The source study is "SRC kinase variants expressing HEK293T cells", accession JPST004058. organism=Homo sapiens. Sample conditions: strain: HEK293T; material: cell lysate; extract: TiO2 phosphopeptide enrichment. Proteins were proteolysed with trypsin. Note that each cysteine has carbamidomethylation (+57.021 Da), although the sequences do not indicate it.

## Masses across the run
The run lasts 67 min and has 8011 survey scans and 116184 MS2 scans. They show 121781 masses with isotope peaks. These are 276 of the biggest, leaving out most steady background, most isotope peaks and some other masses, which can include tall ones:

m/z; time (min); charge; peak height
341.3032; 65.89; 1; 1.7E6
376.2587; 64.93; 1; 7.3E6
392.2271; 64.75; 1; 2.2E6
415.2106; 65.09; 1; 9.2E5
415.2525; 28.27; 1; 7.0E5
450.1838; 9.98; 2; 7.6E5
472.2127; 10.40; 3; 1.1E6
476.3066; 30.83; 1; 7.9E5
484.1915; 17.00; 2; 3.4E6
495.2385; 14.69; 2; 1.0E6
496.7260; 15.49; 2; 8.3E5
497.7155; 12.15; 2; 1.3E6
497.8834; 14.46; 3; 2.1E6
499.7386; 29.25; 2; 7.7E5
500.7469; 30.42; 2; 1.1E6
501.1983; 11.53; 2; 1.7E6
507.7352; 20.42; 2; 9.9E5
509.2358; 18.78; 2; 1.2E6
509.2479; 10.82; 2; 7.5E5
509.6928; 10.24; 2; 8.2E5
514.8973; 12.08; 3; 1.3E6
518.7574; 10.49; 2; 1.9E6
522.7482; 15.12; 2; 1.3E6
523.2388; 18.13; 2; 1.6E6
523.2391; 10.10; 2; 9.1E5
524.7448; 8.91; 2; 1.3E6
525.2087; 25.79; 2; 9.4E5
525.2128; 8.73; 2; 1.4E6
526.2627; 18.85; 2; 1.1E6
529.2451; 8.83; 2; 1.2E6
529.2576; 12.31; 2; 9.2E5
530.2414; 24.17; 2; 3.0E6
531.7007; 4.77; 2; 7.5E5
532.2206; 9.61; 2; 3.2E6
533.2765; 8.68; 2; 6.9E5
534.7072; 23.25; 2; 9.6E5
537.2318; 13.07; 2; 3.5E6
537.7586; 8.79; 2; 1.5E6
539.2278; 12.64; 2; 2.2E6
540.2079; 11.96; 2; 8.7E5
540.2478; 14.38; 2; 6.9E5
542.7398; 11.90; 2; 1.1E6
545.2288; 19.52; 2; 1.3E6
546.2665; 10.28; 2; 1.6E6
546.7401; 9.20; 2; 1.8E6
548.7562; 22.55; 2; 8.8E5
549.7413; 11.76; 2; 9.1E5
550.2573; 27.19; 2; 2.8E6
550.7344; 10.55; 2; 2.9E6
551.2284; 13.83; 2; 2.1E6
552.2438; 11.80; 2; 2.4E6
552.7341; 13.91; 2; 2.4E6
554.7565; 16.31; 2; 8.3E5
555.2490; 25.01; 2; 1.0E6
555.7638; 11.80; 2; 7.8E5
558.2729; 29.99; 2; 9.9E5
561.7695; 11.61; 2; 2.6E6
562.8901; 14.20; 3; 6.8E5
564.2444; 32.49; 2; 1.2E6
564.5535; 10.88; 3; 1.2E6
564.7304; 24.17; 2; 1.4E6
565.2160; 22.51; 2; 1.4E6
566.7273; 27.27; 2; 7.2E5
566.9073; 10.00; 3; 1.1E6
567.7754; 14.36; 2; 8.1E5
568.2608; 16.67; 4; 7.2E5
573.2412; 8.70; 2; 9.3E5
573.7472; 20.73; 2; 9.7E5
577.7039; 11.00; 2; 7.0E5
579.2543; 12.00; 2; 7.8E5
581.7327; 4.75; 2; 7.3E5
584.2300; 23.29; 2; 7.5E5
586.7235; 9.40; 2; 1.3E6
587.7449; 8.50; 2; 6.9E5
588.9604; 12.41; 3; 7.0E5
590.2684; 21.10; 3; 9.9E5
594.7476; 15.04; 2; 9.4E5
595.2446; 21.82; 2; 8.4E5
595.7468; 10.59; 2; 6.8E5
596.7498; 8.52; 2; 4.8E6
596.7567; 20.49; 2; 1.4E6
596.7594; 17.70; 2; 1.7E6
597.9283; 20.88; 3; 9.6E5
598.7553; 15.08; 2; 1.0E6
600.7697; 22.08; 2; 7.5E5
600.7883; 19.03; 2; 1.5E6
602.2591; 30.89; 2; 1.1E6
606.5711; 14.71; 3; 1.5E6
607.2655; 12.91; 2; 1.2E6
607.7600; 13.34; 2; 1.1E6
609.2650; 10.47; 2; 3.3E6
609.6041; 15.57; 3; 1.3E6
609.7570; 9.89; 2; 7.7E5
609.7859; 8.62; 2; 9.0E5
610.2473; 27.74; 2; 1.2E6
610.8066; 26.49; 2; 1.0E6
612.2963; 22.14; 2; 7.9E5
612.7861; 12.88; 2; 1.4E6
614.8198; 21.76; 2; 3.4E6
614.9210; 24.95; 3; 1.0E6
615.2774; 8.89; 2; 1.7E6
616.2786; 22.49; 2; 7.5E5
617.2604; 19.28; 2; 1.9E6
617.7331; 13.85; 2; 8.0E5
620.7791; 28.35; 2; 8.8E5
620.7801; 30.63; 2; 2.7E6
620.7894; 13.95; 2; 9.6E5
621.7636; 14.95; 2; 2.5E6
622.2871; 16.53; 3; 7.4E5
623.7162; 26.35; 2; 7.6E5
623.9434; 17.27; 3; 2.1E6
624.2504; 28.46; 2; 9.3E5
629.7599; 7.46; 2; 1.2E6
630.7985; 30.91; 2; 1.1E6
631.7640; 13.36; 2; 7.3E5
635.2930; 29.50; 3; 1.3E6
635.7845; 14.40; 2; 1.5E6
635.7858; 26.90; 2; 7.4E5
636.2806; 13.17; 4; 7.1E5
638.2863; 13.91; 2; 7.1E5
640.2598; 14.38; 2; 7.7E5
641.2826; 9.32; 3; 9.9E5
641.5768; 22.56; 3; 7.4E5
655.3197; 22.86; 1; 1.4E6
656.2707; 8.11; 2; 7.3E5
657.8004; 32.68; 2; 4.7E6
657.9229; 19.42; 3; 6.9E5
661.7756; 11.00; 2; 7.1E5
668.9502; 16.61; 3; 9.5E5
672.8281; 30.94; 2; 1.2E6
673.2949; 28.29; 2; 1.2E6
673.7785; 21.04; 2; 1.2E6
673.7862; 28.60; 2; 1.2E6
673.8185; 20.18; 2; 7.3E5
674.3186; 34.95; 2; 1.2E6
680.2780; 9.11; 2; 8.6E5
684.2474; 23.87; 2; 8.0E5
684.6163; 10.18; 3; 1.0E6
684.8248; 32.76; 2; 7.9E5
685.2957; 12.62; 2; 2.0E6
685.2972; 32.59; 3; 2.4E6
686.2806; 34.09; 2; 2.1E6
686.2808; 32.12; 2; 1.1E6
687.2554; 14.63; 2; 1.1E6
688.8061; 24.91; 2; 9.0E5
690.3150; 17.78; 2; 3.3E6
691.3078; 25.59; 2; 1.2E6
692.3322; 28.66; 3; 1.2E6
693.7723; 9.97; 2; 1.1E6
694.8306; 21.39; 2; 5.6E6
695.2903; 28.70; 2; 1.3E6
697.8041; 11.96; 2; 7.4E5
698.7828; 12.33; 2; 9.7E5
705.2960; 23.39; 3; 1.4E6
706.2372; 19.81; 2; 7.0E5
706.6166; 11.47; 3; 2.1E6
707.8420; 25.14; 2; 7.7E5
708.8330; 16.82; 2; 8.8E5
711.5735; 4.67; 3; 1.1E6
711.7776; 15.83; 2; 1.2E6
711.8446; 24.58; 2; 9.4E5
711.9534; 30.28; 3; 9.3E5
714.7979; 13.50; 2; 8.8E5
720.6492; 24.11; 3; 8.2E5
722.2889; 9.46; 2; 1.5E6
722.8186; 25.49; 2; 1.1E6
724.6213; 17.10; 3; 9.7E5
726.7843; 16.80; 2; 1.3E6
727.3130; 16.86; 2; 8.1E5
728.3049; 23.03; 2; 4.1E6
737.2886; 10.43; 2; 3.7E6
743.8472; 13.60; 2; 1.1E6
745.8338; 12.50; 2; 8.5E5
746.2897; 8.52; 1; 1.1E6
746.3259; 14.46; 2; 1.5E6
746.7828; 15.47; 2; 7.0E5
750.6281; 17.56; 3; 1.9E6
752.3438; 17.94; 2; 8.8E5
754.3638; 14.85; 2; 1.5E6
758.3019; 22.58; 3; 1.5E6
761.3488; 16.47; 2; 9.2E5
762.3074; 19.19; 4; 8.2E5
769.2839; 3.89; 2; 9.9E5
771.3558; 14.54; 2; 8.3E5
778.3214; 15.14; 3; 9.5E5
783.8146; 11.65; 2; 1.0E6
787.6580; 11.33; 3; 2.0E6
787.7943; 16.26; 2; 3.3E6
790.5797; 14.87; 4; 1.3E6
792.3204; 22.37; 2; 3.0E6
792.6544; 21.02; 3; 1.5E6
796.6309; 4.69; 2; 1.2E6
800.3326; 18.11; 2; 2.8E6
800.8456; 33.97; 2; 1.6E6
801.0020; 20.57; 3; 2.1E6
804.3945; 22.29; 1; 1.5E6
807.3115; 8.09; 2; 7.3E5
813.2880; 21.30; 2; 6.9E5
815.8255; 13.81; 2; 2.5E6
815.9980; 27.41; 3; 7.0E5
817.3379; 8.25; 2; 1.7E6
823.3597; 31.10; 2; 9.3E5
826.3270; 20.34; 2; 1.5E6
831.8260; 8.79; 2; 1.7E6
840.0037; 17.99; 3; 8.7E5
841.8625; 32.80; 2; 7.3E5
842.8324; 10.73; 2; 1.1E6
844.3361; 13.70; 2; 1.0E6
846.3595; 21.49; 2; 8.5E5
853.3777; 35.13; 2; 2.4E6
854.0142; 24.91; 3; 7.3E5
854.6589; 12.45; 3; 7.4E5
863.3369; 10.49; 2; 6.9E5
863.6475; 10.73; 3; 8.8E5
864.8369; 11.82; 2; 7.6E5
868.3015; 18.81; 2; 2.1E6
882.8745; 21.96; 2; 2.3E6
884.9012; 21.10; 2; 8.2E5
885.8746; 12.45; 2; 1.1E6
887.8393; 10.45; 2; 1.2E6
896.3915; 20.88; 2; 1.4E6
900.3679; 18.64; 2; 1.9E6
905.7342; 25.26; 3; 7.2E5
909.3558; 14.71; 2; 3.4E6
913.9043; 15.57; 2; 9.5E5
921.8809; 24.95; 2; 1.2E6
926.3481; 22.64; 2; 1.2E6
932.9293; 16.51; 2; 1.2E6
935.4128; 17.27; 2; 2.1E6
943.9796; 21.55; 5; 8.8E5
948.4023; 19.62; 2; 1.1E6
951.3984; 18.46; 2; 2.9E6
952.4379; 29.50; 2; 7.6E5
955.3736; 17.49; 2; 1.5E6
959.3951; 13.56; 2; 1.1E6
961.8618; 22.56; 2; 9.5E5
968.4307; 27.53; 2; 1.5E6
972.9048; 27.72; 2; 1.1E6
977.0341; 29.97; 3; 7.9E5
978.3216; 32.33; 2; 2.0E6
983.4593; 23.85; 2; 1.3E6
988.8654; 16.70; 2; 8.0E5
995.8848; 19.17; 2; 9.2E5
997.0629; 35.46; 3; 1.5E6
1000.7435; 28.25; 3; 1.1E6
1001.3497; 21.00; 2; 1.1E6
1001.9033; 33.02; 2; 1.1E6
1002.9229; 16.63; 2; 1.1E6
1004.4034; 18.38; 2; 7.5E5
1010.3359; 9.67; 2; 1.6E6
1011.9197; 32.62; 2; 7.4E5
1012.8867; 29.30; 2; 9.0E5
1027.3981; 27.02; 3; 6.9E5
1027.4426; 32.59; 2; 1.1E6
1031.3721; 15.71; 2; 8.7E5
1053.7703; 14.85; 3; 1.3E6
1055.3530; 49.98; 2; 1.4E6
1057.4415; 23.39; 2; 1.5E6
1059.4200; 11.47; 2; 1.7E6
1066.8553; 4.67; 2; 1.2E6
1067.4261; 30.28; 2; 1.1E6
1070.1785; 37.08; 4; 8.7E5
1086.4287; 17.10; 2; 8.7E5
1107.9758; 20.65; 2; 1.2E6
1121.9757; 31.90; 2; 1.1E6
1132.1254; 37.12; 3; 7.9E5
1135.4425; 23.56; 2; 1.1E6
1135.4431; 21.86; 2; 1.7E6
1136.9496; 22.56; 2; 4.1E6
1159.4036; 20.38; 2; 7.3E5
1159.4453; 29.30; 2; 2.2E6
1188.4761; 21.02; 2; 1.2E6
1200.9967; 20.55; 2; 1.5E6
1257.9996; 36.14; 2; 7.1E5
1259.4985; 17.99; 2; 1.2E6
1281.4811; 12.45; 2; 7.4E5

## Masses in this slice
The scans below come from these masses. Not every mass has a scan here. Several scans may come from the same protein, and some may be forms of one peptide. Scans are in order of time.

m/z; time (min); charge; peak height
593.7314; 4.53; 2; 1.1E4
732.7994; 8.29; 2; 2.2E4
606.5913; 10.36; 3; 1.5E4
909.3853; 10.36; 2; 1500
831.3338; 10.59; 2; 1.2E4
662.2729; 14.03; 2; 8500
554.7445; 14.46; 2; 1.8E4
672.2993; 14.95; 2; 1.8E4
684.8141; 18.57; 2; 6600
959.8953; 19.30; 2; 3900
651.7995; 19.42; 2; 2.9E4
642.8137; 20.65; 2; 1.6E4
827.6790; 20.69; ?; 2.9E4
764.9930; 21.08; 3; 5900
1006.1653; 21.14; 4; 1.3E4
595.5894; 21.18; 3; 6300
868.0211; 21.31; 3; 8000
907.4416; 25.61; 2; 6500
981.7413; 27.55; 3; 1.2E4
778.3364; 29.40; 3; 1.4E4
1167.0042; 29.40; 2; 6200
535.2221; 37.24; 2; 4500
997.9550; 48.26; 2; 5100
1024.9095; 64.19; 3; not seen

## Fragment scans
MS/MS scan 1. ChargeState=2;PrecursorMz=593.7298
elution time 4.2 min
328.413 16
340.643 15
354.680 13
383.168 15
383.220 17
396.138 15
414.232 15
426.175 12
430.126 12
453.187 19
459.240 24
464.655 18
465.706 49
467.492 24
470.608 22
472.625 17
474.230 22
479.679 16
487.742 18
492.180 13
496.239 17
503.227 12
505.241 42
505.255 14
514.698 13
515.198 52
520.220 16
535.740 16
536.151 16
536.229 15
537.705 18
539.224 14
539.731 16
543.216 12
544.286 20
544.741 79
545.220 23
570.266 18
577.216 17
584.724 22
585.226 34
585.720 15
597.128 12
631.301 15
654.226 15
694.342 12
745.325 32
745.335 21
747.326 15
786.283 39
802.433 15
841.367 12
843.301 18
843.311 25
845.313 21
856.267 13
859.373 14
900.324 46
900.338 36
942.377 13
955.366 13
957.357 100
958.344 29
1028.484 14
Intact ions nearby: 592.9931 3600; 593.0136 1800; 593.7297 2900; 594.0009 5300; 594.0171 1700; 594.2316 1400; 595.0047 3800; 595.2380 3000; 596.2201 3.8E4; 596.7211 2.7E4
What it could be: {"TGAGGGGGS(ph)PCTK": "almost certain"}
Protein: Homeobox protein Hox-D11 (HOXD11, P31277)
Ion assignments: 383.168 is b6-H2O+; 465.706 is y11-H3PO4++; 505.241 is y4+; 514.698 is y11++; 543.216 is y12++; 544.741 is parent-H3PO4++; 584.724 is parent-H2O++; 585.226 is parent-NH3++; 654.226 is y5-H2O+; 745.325 is y8-H3PO4+; 786.283 is y7+; 843.311 is y8+; 859.373 is y10-H3PO4+; 900.324 is y9+; 942.377 is b12-H3PO4+; 957.357 is y10+

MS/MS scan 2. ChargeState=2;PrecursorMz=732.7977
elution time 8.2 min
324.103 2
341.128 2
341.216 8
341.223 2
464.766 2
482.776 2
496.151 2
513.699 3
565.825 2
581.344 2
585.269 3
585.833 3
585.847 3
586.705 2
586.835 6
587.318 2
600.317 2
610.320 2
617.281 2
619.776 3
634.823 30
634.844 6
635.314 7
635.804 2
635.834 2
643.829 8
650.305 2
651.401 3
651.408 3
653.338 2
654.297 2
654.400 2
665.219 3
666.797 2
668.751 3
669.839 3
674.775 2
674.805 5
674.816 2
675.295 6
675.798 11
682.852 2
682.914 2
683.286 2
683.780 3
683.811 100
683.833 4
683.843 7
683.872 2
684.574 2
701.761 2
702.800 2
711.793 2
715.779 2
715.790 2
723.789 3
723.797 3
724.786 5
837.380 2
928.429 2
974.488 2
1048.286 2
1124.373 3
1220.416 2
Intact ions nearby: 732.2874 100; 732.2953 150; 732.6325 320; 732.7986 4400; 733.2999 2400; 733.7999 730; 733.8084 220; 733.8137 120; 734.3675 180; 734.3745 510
What it could be: {"S(ph)RS(ph)RS(ph)PGRPPK": "about even"}
Protein: Delta(14)-sterol reductase LBR (LBR, Q14739), if the peptide is right
Ion assignments: 324.103 is b2+; 341.216 is y3+; 513.699 is b8-H3PO4++; 683.811 is parent-H3PO4++; 723.797 is parent-H2O++; 974.488 is y8+; 1124.373 is b8+

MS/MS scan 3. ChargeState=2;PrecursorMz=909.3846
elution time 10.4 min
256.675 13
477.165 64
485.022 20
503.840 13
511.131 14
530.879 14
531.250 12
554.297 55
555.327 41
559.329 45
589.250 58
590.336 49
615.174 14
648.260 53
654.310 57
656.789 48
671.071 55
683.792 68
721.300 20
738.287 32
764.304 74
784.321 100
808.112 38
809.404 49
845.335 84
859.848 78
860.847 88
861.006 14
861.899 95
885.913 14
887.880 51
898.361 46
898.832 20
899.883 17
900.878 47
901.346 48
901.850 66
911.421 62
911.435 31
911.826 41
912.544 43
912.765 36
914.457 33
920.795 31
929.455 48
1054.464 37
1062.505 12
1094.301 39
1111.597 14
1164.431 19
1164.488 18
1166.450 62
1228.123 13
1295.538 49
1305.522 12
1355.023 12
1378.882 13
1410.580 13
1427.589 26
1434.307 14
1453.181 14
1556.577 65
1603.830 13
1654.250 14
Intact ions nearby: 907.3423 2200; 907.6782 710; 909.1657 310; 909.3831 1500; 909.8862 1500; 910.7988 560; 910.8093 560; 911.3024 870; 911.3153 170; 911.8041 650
What it could be: {"RAPQTY(ph)EKEEDEDK": "highly likely"}
Protein: AT-rich interactive domain-containing protein 1B (ARID1B, Q8NFD5)
Ion assignments: 554.297 is b5+; 648.260 is b10-NH3++; 656.789 is b10++; 738.287 is y11-H2O++; 764.304 is y6+; 900.878 is parent-NH3++; 1054.464 is b8+; 1295.538 is b10-NH3+; 1410.580 is b11-NH3+; 1427.589 is b11+

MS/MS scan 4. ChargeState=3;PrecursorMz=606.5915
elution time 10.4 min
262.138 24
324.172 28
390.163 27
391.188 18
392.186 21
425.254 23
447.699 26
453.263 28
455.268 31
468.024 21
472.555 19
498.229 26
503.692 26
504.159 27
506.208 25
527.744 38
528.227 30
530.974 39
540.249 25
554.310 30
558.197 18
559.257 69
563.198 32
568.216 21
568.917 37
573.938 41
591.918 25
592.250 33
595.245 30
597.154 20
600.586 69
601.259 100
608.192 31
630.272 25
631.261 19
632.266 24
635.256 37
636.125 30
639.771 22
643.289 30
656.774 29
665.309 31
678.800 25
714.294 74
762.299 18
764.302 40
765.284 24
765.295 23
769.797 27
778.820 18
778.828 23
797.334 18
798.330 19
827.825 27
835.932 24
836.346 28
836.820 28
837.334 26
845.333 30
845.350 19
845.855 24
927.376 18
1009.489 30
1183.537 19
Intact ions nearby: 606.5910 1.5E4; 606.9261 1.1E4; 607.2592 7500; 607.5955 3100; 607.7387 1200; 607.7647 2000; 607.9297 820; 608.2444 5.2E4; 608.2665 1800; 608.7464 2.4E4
The same neutral mass as scan 3, at another charge and at about the same time. The peaks in common include scan 3's b5+, b10++ and y6+.
What it could be: {"RAPQTY(ph)EKEEDEDK": "almost certain"}
Protein: AT-rich interactive domain-containing protein 1B (ARID1B, Q8NFD5)
Ion assignments: 262.138 is y2+; 390.163 is b6-H2O++; 391.188 is y3+; 453.263 is b4+; 506.208 is y4+; 527.744 is b8++; 554.310 is b5+; 573.938 is parent-H3PO4+++; 592.250 is b9++; 600.586 is parent-H2O+++; 635.256 is y5+; 656.774 is b10++; 714.294 is b11++; 764.302 is y6+; 769.797 is b12-H2O++; 778.820 is b12++; 797.334 is b6+; 827.825 is b13-NH3++; 836.346 is b13++; 1183.537 is b9+

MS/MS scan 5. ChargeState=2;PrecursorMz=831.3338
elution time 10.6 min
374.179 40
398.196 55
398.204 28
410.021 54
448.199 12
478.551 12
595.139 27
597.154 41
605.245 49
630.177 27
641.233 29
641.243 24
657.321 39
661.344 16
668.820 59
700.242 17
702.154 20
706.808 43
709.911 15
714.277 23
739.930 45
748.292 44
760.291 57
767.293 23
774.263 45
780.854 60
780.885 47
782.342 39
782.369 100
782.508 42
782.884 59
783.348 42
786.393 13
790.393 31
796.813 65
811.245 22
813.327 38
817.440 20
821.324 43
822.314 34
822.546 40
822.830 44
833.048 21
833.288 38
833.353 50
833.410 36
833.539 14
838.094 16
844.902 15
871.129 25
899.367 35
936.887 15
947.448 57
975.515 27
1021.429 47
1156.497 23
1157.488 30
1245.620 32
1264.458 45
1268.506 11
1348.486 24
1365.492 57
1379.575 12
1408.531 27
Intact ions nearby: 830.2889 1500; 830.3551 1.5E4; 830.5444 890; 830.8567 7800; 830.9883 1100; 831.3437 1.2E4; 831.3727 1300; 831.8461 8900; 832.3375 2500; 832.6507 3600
What it could be: {"APQTY(ph)EKEEDEDK": "highly likely"}
Protein: AT-rich interactive domain-containing protein 1B (ARID1B, Q8NFD5)
Ion assignments: 398.204 is b4+; 641.233 is b5+; 782.342 is parent-H3PO4++; 822.314 is parent-H2O++; 1021.429 is y8+; 1264.458 is y9+; 1348.486 is y10-NH3+; 1365.492 is y10+

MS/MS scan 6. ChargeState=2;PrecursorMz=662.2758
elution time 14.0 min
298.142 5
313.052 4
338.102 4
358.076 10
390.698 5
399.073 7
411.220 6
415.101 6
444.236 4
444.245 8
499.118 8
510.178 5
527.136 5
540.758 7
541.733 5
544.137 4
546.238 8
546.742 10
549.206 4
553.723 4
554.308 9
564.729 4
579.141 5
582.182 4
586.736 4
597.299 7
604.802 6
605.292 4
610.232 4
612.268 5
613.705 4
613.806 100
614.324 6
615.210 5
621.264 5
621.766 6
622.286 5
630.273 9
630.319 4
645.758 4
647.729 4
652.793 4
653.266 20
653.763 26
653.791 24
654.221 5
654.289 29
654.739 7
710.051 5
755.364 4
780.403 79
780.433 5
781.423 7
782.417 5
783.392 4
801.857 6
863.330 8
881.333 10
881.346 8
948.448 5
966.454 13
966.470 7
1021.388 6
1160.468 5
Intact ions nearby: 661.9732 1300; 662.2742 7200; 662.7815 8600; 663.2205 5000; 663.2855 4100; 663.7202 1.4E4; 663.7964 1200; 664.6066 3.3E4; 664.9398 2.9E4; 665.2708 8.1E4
What it could be: {"Y(ph)NGEPEHIER": "almost certain"}
Protein: Delta(14)-sterol reductase LBR (LBR, Q14739)
Ion assignments: 358.076 is b2+; 390.698 is y6++; 415.101 is b3+; 540.758 is y9++; 544.137 is b4+; 554.308 is y4+; 653.266 is parent-H2O++; 653.763 is parent-NH3++; 780.403 is y6+; 948.448 is y8-H2O+; 966.470 is y8+

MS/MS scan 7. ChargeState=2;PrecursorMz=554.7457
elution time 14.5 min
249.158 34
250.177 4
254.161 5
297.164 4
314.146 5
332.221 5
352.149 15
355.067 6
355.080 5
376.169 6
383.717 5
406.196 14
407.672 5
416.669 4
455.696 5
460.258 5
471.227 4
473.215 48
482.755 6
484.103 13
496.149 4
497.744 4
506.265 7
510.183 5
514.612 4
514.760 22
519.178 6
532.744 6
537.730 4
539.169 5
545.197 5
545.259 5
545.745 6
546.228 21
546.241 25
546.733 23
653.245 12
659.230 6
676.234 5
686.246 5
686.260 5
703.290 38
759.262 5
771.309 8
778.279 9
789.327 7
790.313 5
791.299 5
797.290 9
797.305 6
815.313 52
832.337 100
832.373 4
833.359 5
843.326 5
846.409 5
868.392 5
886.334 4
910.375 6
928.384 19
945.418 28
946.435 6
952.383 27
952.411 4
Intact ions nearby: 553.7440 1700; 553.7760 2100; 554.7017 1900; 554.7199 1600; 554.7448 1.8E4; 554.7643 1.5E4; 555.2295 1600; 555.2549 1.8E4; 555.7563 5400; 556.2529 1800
What it could be: {"YLEY(ph)ERR": "almost certain"}
Protein: Interferon regulatory factor 2-binding protein 1 (IRF2BP1, Q8IU81)
Ion assignments: 249.158 is a2+; 352.149 is y4++; 406.196 is b3+; 416.669 is y5++; 460.258 is y3+; 473.215 is y6++; 545.745 is parent-H2O++; 546.228 is parent-NH3++; 546.733 is parent-NH3++ isotope; 686.260 is y4-NH3+; 703.290 is y4+; 815.313 is y5-NH3+; 832.337 is y5+; 928.384 is y6-NH3+; 945.418 is y6+

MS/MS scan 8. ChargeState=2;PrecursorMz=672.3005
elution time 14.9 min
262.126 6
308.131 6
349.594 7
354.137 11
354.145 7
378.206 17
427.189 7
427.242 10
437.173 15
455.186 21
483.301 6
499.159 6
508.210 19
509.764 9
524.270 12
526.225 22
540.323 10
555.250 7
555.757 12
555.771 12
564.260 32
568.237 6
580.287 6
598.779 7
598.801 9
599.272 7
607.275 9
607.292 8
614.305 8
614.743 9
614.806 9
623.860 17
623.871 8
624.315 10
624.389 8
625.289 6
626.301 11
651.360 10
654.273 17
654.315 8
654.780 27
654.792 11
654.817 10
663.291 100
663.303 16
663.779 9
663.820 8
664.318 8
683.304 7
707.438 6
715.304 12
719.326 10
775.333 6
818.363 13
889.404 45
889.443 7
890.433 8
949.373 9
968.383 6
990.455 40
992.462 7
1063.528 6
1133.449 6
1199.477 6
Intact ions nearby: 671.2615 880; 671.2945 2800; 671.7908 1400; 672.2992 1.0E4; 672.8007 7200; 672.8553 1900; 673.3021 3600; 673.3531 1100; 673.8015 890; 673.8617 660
What it could be: {"ESHTAVVY(ph)TEK": "almost certain"}
Protein: Host cell factor 1 (HCFC1, P51610)
Ion assignments: 354.145 is b3+; 437.173 is b4-H2O+; 455.186 is b4+; 508.210 is b5-H2O+; 526.225 is b5+; 555.250 is y9-H2O++; 555.757 is y9-NH3++; 564.260 is y9++; 598.779 is y10-H2O++; 599.272 is y10-NH3++; 607.292 is b6-H2O+; 625.289 is b6+; 663.291 is parent-H2O++; 663.779 is parent-NH3++; 818.363 is y6+; 889.404 is y7+; 949.373 is b8-H2O+; 990.455 is y8+

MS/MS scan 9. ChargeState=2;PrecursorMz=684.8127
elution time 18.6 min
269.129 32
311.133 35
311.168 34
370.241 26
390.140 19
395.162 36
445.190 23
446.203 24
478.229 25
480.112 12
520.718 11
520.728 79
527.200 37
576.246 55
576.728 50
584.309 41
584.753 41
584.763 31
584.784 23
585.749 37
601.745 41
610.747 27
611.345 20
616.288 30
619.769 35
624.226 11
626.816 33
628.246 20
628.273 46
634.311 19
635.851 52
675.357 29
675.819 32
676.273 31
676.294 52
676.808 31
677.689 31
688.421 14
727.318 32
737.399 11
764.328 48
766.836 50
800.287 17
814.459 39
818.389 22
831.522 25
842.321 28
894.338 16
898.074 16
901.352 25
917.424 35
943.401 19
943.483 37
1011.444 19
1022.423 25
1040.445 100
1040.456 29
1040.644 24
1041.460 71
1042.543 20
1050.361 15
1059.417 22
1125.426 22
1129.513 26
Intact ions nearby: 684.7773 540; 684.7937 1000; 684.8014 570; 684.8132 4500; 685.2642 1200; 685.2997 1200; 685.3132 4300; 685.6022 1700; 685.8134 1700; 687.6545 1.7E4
What it could be: {"LSQPSEVTHY(ph)K": "almost certain"}
Protein: Zinc finger and BTB domain-containing protein 8A (ZBTB8A, Q96BR9)
Ion assignments: 311.168 is b3-H2O+; 390.140 is y2+; 520.728 is y8++; 527.200 is y3+; 576.246 is y9-NH3++; 584.753 is y9++; 619.769 is y10-NH3++; 628.246 is y4+; 628.273 is y10++; 675.819 is parent-H2O++; 676.294 is parent-NH3++; 727.318 is y5+; 943.401 is y7+; 1022.423 is y8-H2O+; 1040.445 is y8+

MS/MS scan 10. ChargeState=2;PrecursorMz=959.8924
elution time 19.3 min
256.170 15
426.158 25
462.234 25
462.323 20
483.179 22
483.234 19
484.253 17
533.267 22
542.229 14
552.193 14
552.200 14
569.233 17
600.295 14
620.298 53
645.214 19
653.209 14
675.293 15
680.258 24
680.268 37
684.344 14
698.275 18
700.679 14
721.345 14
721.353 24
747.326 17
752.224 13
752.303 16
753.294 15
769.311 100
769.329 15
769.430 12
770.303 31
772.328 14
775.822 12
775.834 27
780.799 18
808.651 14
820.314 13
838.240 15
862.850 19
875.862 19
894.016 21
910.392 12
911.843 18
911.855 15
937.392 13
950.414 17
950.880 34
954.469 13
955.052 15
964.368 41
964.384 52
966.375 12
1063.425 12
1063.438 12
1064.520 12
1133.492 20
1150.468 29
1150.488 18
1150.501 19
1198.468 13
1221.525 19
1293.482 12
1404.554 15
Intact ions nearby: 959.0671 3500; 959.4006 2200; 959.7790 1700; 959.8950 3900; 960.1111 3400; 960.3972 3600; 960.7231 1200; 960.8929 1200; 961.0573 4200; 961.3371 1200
What it could be: {"(pyro)-QQEGGSQASVY(ph)TSATEGR": "almost certain"}
Protein: Activating molecule in BECN1-regulated autophagy protein 1 (AMBRA1, Q9C0C7)
Ion assignments: 426.158 is b4+; 462.234 is y4+; 483.179 is b5+; 533.267 is y5+; 552.200 is b6-H2O+; 620.298 is y6+; 675.293 is y12++; 680.268 is b7-H2O+; 698.275 is b7+; 721.345 is y7+; 747.326 is y14++; 769.311 is b8+; 775.822 is y15++; 937.392 is b10-H2O+; 950.880 is parent-H2O++; 964.384 is y8+; 1063.438 is y9+; 1150.468 is y10+; 1221.525 is y11+

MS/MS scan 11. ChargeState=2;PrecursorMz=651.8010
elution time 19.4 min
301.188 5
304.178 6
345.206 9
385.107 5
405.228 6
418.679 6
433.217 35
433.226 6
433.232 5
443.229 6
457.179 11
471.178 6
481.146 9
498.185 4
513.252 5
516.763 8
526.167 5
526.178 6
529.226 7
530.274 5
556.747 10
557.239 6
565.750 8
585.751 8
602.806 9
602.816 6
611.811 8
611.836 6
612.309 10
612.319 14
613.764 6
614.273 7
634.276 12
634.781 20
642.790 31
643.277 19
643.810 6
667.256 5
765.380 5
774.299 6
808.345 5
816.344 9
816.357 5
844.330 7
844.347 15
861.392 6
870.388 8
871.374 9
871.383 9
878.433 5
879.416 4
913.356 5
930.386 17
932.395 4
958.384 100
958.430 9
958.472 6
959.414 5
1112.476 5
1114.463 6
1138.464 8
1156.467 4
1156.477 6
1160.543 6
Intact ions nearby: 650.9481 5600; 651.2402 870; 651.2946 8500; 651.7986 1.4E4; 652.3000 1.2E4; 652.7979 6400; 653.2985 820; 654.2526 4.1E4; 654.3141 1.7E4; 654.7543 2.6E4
What it could be: {"RFEPY(ph)ANPTK": "highly likely"}
Protein: Heterogeneous nuclear ribonucleoprotein M (HNRNPM, P52272)
Ion assignments: 304.178 is b2+; 345.206 is y3+; 405.228 is a3+; 433.217 is b3+; 471.178 is b7-NH3++; 513.252 is b4-NH3+; 530.274 is b4+; 602.806 is parent-H3PO4++; 642.790 is parent-H2O++; 643.277 is parent-NH3++; 816.344 is a6+; 844.347 is b6+; 870.388 is y7+; 930.386 is a7+; 958.384 is b7+; 1138.464 is b9-H2O+; 1156.477 is b9+

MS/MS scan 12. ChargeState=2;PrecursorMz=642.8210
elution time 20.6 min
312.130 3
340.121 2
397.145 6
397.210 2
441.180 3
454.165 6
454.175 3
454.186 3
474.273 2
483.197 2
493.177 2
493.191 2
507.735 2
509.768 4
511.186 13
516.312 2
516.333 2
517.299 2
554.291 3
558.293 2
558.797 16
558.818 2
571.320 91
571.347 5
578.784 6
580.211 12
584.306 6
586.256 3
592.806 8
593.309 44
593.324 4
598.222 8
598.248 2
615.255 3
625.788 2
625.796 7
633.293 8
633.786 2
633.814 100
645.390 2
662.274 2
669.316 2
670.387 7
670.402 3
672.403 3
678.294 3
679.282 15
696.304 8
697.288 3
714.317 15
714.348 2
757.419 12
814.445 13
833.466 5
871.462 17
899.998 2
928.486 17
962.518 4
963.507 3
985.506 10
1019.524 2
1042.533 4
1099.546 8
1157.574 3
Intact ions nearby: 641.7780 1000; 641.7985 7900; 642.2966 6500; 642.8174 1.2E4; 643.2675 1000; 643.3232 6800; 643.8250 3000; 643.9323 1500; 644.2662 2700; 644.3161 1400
What it could be: {"QGGGGGGGSVPGIER": "almost certain"}
Protein: Heterogeneous nuclear ribonucleoprotein M (HNRNPM, P52272)
Ion assignments: 340.121 is b5-NH3+; 397.145 is b6-NH3+; 397.210 is internal-PGIE; 454.165 is b7-NH3+; 474.273 is y4+; 511.186 is b8-NH3+; 554.291 is y5-NH3+; 571.320 is y5+; 578.784 is y14++; 598.222 is b9-NH3+; 615.255 is b9+; 633.814 is parent-H2O++; 670.387 is y6+; 696.304 is b10-H2O+; 697.288 is b10-NH3+; 714.317 is b10+; 757.419 is y7+; 814.445 is y8+; 871.462 is y9+; 928.486 is y10+; 985.506 is y11+; 1042.533 is y12+; 1099.546 is y13+

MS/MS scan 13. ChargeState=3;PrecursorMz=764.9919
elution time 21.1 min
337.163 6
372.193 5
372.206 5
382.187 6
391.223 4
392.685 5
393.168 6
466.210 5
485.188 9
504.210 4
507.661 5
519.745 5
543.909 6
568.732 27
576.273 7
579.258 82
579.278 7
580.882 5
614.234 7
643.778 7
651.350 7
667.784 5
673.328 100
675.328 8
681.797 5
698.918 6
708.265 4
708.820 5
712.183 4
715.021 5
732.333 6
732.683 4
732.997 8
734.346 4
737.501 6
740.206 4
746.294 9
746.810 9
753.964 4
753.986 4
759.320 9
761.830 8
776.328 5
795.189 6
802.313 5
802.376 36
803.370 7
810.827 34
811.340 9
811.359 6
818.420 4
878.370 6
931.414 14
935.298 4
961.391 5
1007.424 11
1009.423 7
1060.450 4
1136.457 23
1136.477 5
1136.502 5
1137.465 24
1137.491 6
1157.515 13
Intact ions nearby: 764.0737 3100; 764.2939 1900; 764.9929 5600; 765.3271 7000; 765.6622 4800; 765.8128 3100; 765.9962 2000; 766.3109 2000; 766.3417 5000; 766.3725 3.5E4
What it could be: {"SQRPS(ph)LEEEPEEEPGEGGTR": "more likely than not", "S(ph)QRPSLEEEPEEEPGEGGTR": "less likely"}
Protein: Protein phosphatase 1 regulatory subunit 3E (PPP1R3E, Q9H7J1)
Ion assignments, assuming the first: 337.163 is y7++; 372.193 is b3+; 392.685 is y8-H2O++; 393.168 is y8-NH3++; 466.210 is y9++; 485.188 is internal-EEEP; 504.210 is b8++; 519.745 is b9-H3PO4++; 568.732 is b9++; 576.273 is y6+; 579.258 is y11++; 643.778 is y12++; 651.350 is b6-H3PO4+; 673.328 is y7+; 732.333 is parent-H3PO4+++; 746.294 is b12++; 759.320 is parent-NH3+++; 761.830 is b13-H3PO4++; 802.313 is b13-NH3++; 802.376 is y8+; 810.827 is b13++; 878.370 is b7+; 931.414 is y9+; 961.391 is y17++; 1007.424 is b8+; 1009.423 is b18++; 1060.450 is y10+; 1136.457 is b9+; 1137.465 is b9+ isotope; 1157.515 is y11+

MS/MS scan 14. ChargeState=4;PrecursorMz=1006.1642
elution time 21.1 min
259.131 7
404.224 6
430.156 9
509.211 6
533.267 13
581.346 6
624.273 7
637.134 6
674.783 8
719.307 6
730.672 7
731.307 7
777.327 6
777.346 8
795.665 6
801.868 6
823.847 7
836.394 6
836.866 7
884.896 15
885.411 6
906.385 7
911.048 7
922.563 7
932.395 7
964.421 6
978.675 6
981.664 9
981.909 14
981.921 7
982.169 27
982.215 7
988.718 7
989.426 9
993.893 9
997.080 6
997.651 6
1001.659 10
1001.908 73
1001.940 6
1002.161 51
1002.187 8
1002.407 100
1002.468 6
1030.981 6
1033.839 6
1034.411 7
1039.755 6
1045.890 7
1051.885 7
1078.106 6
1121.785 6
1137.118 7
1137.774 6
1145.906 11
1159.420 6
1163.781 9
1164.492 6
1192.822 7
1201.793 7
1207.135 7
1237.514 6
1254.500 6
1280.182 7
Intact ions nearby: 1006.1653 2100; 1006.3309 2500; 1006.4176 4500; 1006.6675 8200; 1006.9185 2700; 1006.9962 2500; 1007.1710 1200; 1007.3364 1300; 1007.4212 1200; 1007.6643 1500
What it could be: {"QGEDLAHVQHPTGAGPHAQEEDS(ph)QEEEEEDEEAASR": "about even", "QGEDLAHVQHPT(ph)GAGPHAQEEDSQEEEEEDEEAASR": "less likely"}
Protein: Transmembrane protein 51 (TMEM51, Q9NW97), if the peptide is right
Ion assignments, assuming the first: 404.224 is y4+; 430.156 is b4+; 509.211 is y9-H2O++; 533.267 is y5+; 730.672 is b21+++; 777.346 is y7+; 906.385 is y8+; 981.664 is parent-H3PO4++++; 981.909 is parent-H3PO4++++ isotope; 981.921 is parent-H3PO4++++ isotope; 982.169 is parent-H3PO4++++ 2nd isotope; 1001.659 is parent-H2O++++; 1001.908 is parent-NH3++++; 1002.161 is parent-NH3++++ isotope; 1002.407 is parent-NH3++++ 2nd isotope; 1030.981 is b20++; 1163.781 is b31+++

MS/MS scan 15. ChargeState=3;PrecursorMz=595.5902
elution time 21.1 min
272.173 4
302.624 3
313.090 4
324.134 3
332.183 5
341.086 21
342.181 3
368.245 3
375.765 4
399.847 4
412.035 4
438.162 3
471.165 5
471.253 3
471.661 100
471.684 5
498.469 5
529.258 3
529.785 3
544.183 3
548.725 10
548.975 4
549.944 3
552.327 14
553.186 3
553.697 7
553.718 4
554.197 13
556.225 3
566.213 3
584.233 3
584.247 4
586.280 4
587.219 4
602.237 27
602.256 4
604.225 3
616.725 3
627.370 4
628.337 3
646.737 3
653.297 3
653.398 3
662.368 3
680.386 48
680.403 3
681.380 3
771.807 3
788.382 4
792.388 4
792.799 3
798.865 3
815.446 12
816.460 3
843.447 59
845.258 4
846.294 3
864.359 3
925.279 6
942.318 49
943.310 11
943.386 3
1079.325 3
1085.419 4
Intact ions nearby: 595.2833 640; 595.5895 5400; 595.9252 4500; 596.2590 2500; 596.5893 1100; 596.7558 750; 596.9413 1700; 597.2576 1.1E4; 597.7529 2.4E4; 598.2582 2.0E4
What it could be: {"RPIQGQYPY(ph)PY(ph)SR": "highly likely"}
Protein: AT-rich interactive domain-containing protein 1B (ARID1B, Q8NFD5)
Ion assignments: 332.183 is b6-NH3++; 471.661 is y6++; 544.183 is y7-H2O++; 552.327 is b5+; 553.186 is y7++; 584.233 is y4-H2O+; 602.237 is y4+; 662.368 is b6-H2O+; 680.386 is b6+; 843.447 is b7+; 845.258 is y5+; 925.279 is y6-NH3+; 942.318 is y6+

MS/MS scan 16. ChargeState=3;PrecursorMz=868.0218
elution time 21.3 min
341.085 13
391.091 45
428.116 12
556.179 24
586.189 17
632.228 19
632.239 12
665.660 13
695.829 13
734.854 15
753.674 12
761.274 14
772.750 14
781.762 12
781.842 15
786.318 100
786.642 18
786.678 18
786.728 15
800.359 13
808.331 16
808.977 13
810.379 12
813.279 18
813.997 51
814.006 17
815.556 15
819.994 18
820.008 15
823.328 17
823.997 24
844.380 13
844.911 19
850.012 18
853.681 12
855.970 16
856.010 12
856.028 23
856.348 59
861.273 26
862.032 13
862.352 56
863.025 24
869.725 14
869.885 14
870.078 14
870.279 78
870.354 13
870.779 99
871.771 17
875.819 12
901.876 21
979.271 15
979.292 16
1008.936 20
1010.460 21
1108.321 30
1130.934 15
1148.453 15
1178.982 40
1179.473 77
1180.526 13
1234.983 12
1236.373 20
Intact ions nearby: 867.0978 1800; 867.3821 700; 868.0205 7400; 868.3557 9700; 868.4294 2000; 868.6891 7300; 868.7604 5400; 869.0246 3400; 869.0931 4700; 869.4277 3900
What it could be: {"GSTPY(ph)SQDSAY(ph)SSSTTSTSFKPR": "less likely", "GSTPY(ph)SQDSAYSSSTTS(ph)TSFKPR": "less likely", "GSTPY(ph)SQDSAYSSSTTSTS(ph)FKPR": "less likely"}
Protein: Histone-lysine N-methyltransferase SETD1A (SETD1A, O15047), if the peptide is right
Ion assignments, assuming the first: 586.189 is b5+; 786.318 is y20+++; 800.359 is y14++; 819.994 is y21+++; 862.352 is parent-NH3+++; 1008.936 is y18++; 1178.982 is y20++

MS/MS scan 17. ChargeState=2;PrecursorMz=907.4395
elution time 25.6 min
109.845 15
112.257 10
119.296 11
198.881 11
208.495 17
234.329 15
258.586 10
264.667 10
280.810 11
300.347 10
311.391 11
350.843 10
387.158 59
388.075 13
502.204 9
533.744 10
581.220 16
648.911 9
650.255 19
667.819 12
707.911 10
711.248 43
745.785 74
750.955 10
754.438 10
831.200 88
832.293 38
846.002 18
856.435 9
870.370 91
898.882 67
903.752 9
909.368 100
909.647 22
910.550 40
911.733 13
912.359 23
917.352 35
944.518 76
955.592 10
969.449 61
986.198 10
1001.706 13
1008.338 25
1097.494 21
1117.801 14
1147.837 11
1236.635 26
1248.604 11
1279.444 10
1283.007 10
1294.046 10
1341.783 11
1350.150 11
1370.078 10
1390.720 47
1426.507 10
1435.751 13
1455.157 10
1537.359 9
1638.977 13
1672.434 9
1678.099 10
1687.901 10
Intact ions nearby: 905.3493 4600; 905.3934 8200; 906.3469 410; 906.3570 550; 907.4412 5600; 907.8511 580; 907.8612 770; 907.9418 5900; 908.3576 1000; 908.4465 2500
What it could be: {"KY(ph)QEQLVQEQELAK": "about even"}
Protein: Condensin-2 complex subunit D3 (NCAPD3, P42695), if the peptide is right
Ion assignments: 870.370 is b6+; 944.518 is y8+; 969.449 is b7+; 1097.494 is b8+

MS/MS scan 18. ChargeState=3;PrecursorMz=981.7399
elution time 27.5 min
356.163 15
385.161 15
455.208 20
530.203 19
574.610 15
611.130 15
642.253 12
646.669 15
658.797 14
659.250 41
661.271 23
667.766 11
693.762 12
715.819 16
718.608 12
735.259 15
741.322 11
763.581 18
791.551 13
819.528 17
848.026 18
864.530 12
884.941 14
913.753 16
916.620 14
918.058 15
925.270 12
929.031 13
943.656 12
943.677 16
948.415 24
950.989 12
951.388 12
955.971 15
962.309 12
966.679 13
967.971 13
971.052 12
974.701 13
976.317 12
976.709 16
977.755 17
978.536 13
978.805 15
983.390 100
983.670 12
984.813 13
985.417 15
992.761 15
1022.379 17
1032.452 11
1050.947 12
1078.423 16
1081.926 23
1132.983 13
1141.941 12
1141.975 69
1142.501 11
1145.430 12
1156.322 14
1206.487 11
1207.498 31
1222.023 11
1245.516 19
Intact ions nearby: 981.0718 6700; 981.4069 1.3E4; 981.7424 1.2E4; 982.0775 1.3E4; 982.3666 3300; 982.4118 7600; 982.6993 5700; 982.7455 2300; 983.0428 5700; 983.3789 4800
What it could be: {"EVPEPGTAASGPGEGEGSEY(ph)GASGEDALSR": "about even"}
Protein: Activating molecule in BECN1-regulated autophagy protein 1 (AMBRA1, Q9C0C7), if the peptide is right
Ion assignments: 455.208 is b4+; 659.250 is y12-NH3++; 667.766 is y12++; 1081.926 is y22++

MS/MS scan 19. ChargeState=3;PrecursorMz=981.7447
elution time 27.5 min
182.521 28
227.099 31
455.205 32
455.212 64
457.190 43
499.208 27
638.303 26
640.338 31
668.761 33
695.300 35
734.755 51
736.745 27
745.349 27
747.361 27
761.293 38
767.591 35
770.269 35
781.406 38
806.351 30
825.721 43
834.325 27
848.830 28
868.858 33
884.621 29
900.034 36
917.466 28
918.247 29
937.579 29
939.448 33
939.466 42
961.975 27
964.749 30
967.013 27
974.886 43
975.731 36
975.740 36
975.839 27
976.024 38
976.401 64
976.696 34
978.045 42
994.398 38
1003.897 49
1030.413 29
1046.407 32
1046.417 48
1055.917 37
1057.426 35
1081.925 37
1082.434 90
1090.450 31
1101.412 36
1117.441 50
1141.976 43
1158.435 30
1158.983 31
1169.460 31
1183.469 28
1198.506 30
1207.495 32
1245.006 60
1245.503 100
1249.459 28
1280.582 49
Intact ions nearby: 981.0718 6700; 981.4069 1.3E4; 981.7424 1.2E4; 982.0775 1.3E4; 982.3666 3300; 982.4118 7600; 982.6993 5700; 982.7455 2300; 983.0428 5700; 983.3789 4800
What it could be: {"EVPEPGTAASGPGEGEGSEY(ph)GASGEDALSR": "about even"}
Protein: Activating molecule in BECN1-regulated autophagy protein 1 (AMBRA1, Q9C0C7), if the peptide is right
Ion assignments: 455.212 is b4+; 747.361 is y7+; 975.740 is parent-H2O+++; 1046.407 is y21++; 1081.925 is y22++; 1082.434 is y22++ isotope; 1117.441 is y23++; 1245.006 is y26++; 1245.503 is y26++ isotope

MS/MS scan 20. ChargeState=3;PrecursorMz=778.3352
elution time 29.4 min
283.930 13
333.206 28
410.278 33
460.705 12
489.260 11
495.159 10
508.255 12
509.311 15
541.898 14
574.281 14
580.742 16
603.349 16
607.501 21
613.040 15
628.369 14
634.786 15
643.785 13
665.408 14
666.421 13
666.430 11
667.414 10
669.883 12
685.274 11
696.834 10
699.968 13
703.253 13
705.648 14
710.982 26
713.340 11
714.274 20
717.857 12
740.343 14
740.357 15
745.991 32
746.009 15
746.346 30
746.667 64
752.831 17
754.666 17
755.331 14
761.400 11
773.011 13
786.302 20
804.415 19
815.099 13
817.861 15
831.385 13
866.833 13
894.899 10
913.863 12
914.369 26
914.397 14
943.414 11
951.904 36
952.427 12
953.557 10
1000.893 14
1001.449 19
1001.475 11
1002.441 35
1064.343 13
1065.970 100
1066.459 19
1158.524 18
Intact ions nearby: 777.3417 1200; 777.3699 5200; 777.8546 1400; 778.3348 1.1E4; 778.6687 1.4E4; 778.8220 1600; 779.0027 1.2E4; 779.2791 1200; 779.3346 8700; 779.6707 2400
What it could be: {"AMEVDERPTEQY(ph)SDIGGLDK": "highly likely"}
Protein: 26S proteasome regulatory subunit 6A (PSMC3, P17980)
Ion assignments: 489.260 is y5+; 634.786 is b11-H2O++; 643.785 is b11++; 710.982 is y18+++; 754.666 is y19+++; 804.415 is y8+; 831.385 is b7+; 913.863 is b15-H2O++; 914.369 is b15-NH3++; 943.414 is y16-NH3++; 951.904 is y16++; 1001.449 is y17++; 1065.970 is y18++; 1158.524 is b10+

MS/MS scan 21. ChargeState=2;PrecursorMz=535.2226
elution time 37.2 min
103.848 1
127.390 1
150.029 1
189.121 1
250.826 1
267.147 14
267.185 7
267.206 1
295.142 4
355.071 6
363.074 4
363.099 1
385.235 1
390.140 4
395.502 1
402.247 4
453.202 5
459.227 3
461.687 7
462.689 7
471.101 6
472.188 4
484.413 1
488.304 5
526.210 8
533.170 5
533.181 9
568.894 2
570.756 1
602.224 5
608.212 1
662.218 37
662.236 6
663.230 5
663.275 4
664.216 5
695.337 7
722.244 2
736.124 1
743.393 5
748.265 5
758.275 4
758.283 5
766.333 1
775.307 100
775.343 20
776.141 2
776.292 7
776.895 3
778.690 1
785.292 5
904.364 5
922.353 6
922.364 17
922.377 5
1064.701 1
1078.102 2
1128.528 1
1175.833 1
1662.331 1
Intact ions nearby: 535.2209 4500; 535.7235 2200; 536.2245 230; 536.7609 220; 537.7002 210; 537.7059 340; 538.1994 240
What it could be: {"FFLEY(ph)DR": "highly likely"}
Protein: Activating molecule in BECN1-regulated autophagy protein 1 (AMBRA1, Q9C0C7)
Ion assignments: 267.147 is a2+; 295.142 is b2+; 461.687 is y6++; 526.210 is parent-H2O++; 533.181 is y3+; 662.218 is y4+; 758.275 is y5-NH3+; 775.307 is y5+; 904.364 is y6-H2O+; 922.377 is y6+

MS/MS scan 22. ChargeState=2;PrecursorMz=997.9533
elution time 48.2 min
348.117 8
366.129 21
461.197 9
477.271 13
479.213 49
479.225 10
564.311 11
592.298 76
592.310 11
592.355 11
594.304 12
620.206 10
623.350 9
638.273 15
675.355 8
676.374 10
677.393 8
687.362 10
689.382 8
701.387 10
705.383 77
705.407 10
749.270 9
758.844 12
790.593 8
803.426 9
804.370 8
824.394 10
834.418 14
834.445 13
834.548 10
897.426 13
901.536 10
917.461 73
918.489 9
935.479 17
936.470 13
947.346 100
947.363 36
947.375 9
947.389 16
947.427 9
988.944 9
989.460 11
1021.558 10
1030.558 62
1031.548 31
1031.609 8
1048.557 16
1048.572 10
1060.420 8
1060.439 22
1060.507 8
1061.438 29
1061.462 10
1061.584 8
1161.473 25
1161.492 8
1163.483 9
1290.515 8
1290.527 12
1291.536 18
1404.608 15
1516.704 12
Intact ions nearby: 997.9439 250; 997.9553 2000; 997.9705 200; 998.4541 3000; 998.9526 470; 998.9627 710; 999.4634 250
What it could be: {"DSYLILETLPTEY(ph)DSR": "highly likely", "DSYLILETLPTEYDS(ph)R": "less likely"}
Protein: 26S proteasome regulatory subunit 6A (PSMC3, P17980)
Ion assignments, assuming the first: 348.117 is b3-H2O+; 366.129 is b3+; 461.197 is b4-H2O+; 477.271 is internal-SYLI; 479.213 is b4+; 592.298 is b5+; 620.206 is y4+; 687.362 is b6-H2O+; 705.383 is b6+; 758.844 is y12++; 834.418 is b7+; 917.461 is b8-H2O+; 935.479 is b8+; 947.346 is y7+; 988.944 is parent-H2O++; 989.460 is parent-NH3++; 1030.558 is b9-H2O+; 1048.557 is b9+; 1060.439 is y8+; 1061.438 is y8+ isotope; 1161.492 is y9+; 1290.527 is y10+; 1291.536 is y10+ isotope; 1516.704 is y12+

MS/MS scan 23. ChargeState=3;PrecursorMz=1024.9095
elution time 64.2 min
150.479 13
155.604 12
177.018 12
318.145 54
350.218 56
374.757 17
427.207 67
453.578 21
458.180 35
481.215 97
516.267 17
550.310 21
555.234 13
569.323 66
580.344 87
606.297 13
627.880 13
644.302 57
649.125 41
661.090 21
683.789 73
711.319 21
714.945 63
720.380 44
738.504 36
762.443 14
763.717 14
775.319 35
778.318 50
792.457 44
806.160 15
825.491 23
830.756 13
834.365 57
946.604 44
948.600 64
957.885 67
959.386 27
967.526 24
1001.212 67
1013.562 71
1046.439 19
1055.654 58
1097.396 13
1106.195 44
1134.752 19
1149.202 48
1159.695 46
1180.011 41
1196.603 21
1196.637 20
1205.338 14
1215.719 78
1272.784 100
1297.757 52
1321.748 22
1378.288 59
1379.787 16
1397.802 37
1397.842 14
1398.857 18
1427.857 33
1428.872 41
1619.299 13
What it could be: {"AM(ox)VYYMSTTIIAAVLGVILVLAIHPGN(deam)PK": "about even"}
Protein: Excitatory amino acid transporter 2 (SLC1A2, P43004), if the peptide is right
Ion assignments: 318.145 is b3+; 458.180 is internal-YYM; 481.215 is b4+; 580.344 is y11++; 711.319 is b6-CH4SO+; 714.945 is y14++; 775.319 is b6+; 948.600 is y19++; 1046.439 is b9-H2O+; 1055.654 is y21++; 1106.195 is y22++; 1159.695 is y11+; 1272.784 is y12+; 1378.288 is y26++; 1428.872 is y14+

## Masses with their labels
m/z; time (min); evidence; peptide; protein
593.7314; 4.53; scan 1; TGAGGGGGS(ph)PCTK; HOXD11
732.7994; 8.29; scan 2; S(ph)RS(ph)RS(ph)PGRPPK (only a guess); LBR, if the peptide is right
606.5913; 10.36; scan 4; RAPQTY(ph)EKEEDEDK; ARID1B
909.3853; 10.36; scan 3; RAPQTY(ph)EKEEDEDK; ARID1B
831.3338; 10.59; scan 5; APQTY(ph)EKEEDEDK; ARID1B
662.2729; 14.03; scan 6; Y(ph)NGEPEHIER; LBR
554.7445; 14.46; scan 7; YLEY(ph)ERR; IRF2BP1
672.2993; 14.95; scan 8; ESHTAVVY(ph)TEK; HCFC1
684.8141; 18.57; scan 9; LSQPSEVTHY(ph)K; ZBTB8A
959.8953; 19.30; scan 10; (pyro)-QQEGGSQASVY(ph)TSATEGR; AMBRA1
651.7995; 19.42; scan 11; RFEPY(ph)ANPTK; HNRNPM
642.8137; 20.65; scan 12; QGGGGGGGSVPGIER; HNRNPM
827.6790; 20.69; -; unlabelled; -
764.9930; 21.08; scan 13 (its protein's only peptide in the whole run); SQRPS(ph)LEEEPEEEPGEGGTR (site uncertain); PPP1R3E (rests on one peptide)
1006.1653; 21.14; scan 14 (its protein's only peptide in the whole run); QGEDLAHVQHPTGAGPHAQEEDS(ph)QEEEEEDEEAASR (uncertain); TMEM51, if the peptide is right (rests on one peptide)
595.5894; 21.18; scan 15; RPIQGQYPY(ph)PY(ph)SR; ARID1B
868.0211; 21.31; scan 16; GSTPY(ph)SQDSAY(ph)SSSTTSTSFKPR (only a guess); SETD1A, if the peptide is right
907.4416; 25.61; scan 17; KY(ph)QEQLVQEQELAK (uncertain); NCAPD3, if the peptide is right
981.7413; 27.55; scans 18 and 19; EVPEPGTAASGPGEGEGSEY(ph)GASGEDALSR (uncertain); AMBRA1, if the peptide is right
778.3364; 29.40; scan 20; AMEVDERPTEQY(ph)SDIGGLDK; PSMC3
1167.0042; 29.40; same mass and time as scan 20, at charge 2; AMEVDERPTEQY(ph)SDIGGLDK; PSMC3
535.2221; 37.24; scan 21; FFLEY(ph)DR; AMBRA1
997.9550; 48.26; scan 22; DSYLILETLPTEY(ph)DSR (site uncertain); PSMC3
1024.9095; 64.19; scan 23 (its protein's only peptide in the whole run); AM(ox)VYYMSTTIIAAVLGVILVLAIHPGN(deam)PK (only a guess); SLC1A2, if the peptide is right (rests on one peptide)

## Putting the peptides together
- Scans 3, 4, 5 and 15: 3 peptides of AT-rich interactive domain-containing protein 1B (ARID1B, Q8NFD5). These scans cover residues 1487-1499 and 2060-2073 of its 2319 residues.
- Scans 10 and 21: 2 peptides of Activating molecule in BECN1-regulated autophagy protein 1 (AMBRA1, Q9C0C7). These scans cover residues 453-470 and 506-512 of its 1298 residues. Scans 18 and 19 may belong here too.
- Scans 11 and 12: 2 peptides of Heterogeneous nuclear ribonucleoprotein M (HNRNPM, P52272). These scans cover residues 60-69 and 389-403 of its 730 residues.
- Scans 20 and 22: 2 peptides of 26S proteasome regulatory subunit 6A (PSMC3, P17980). These scans cover residues 156-171 and 174-193 of its 439 residues.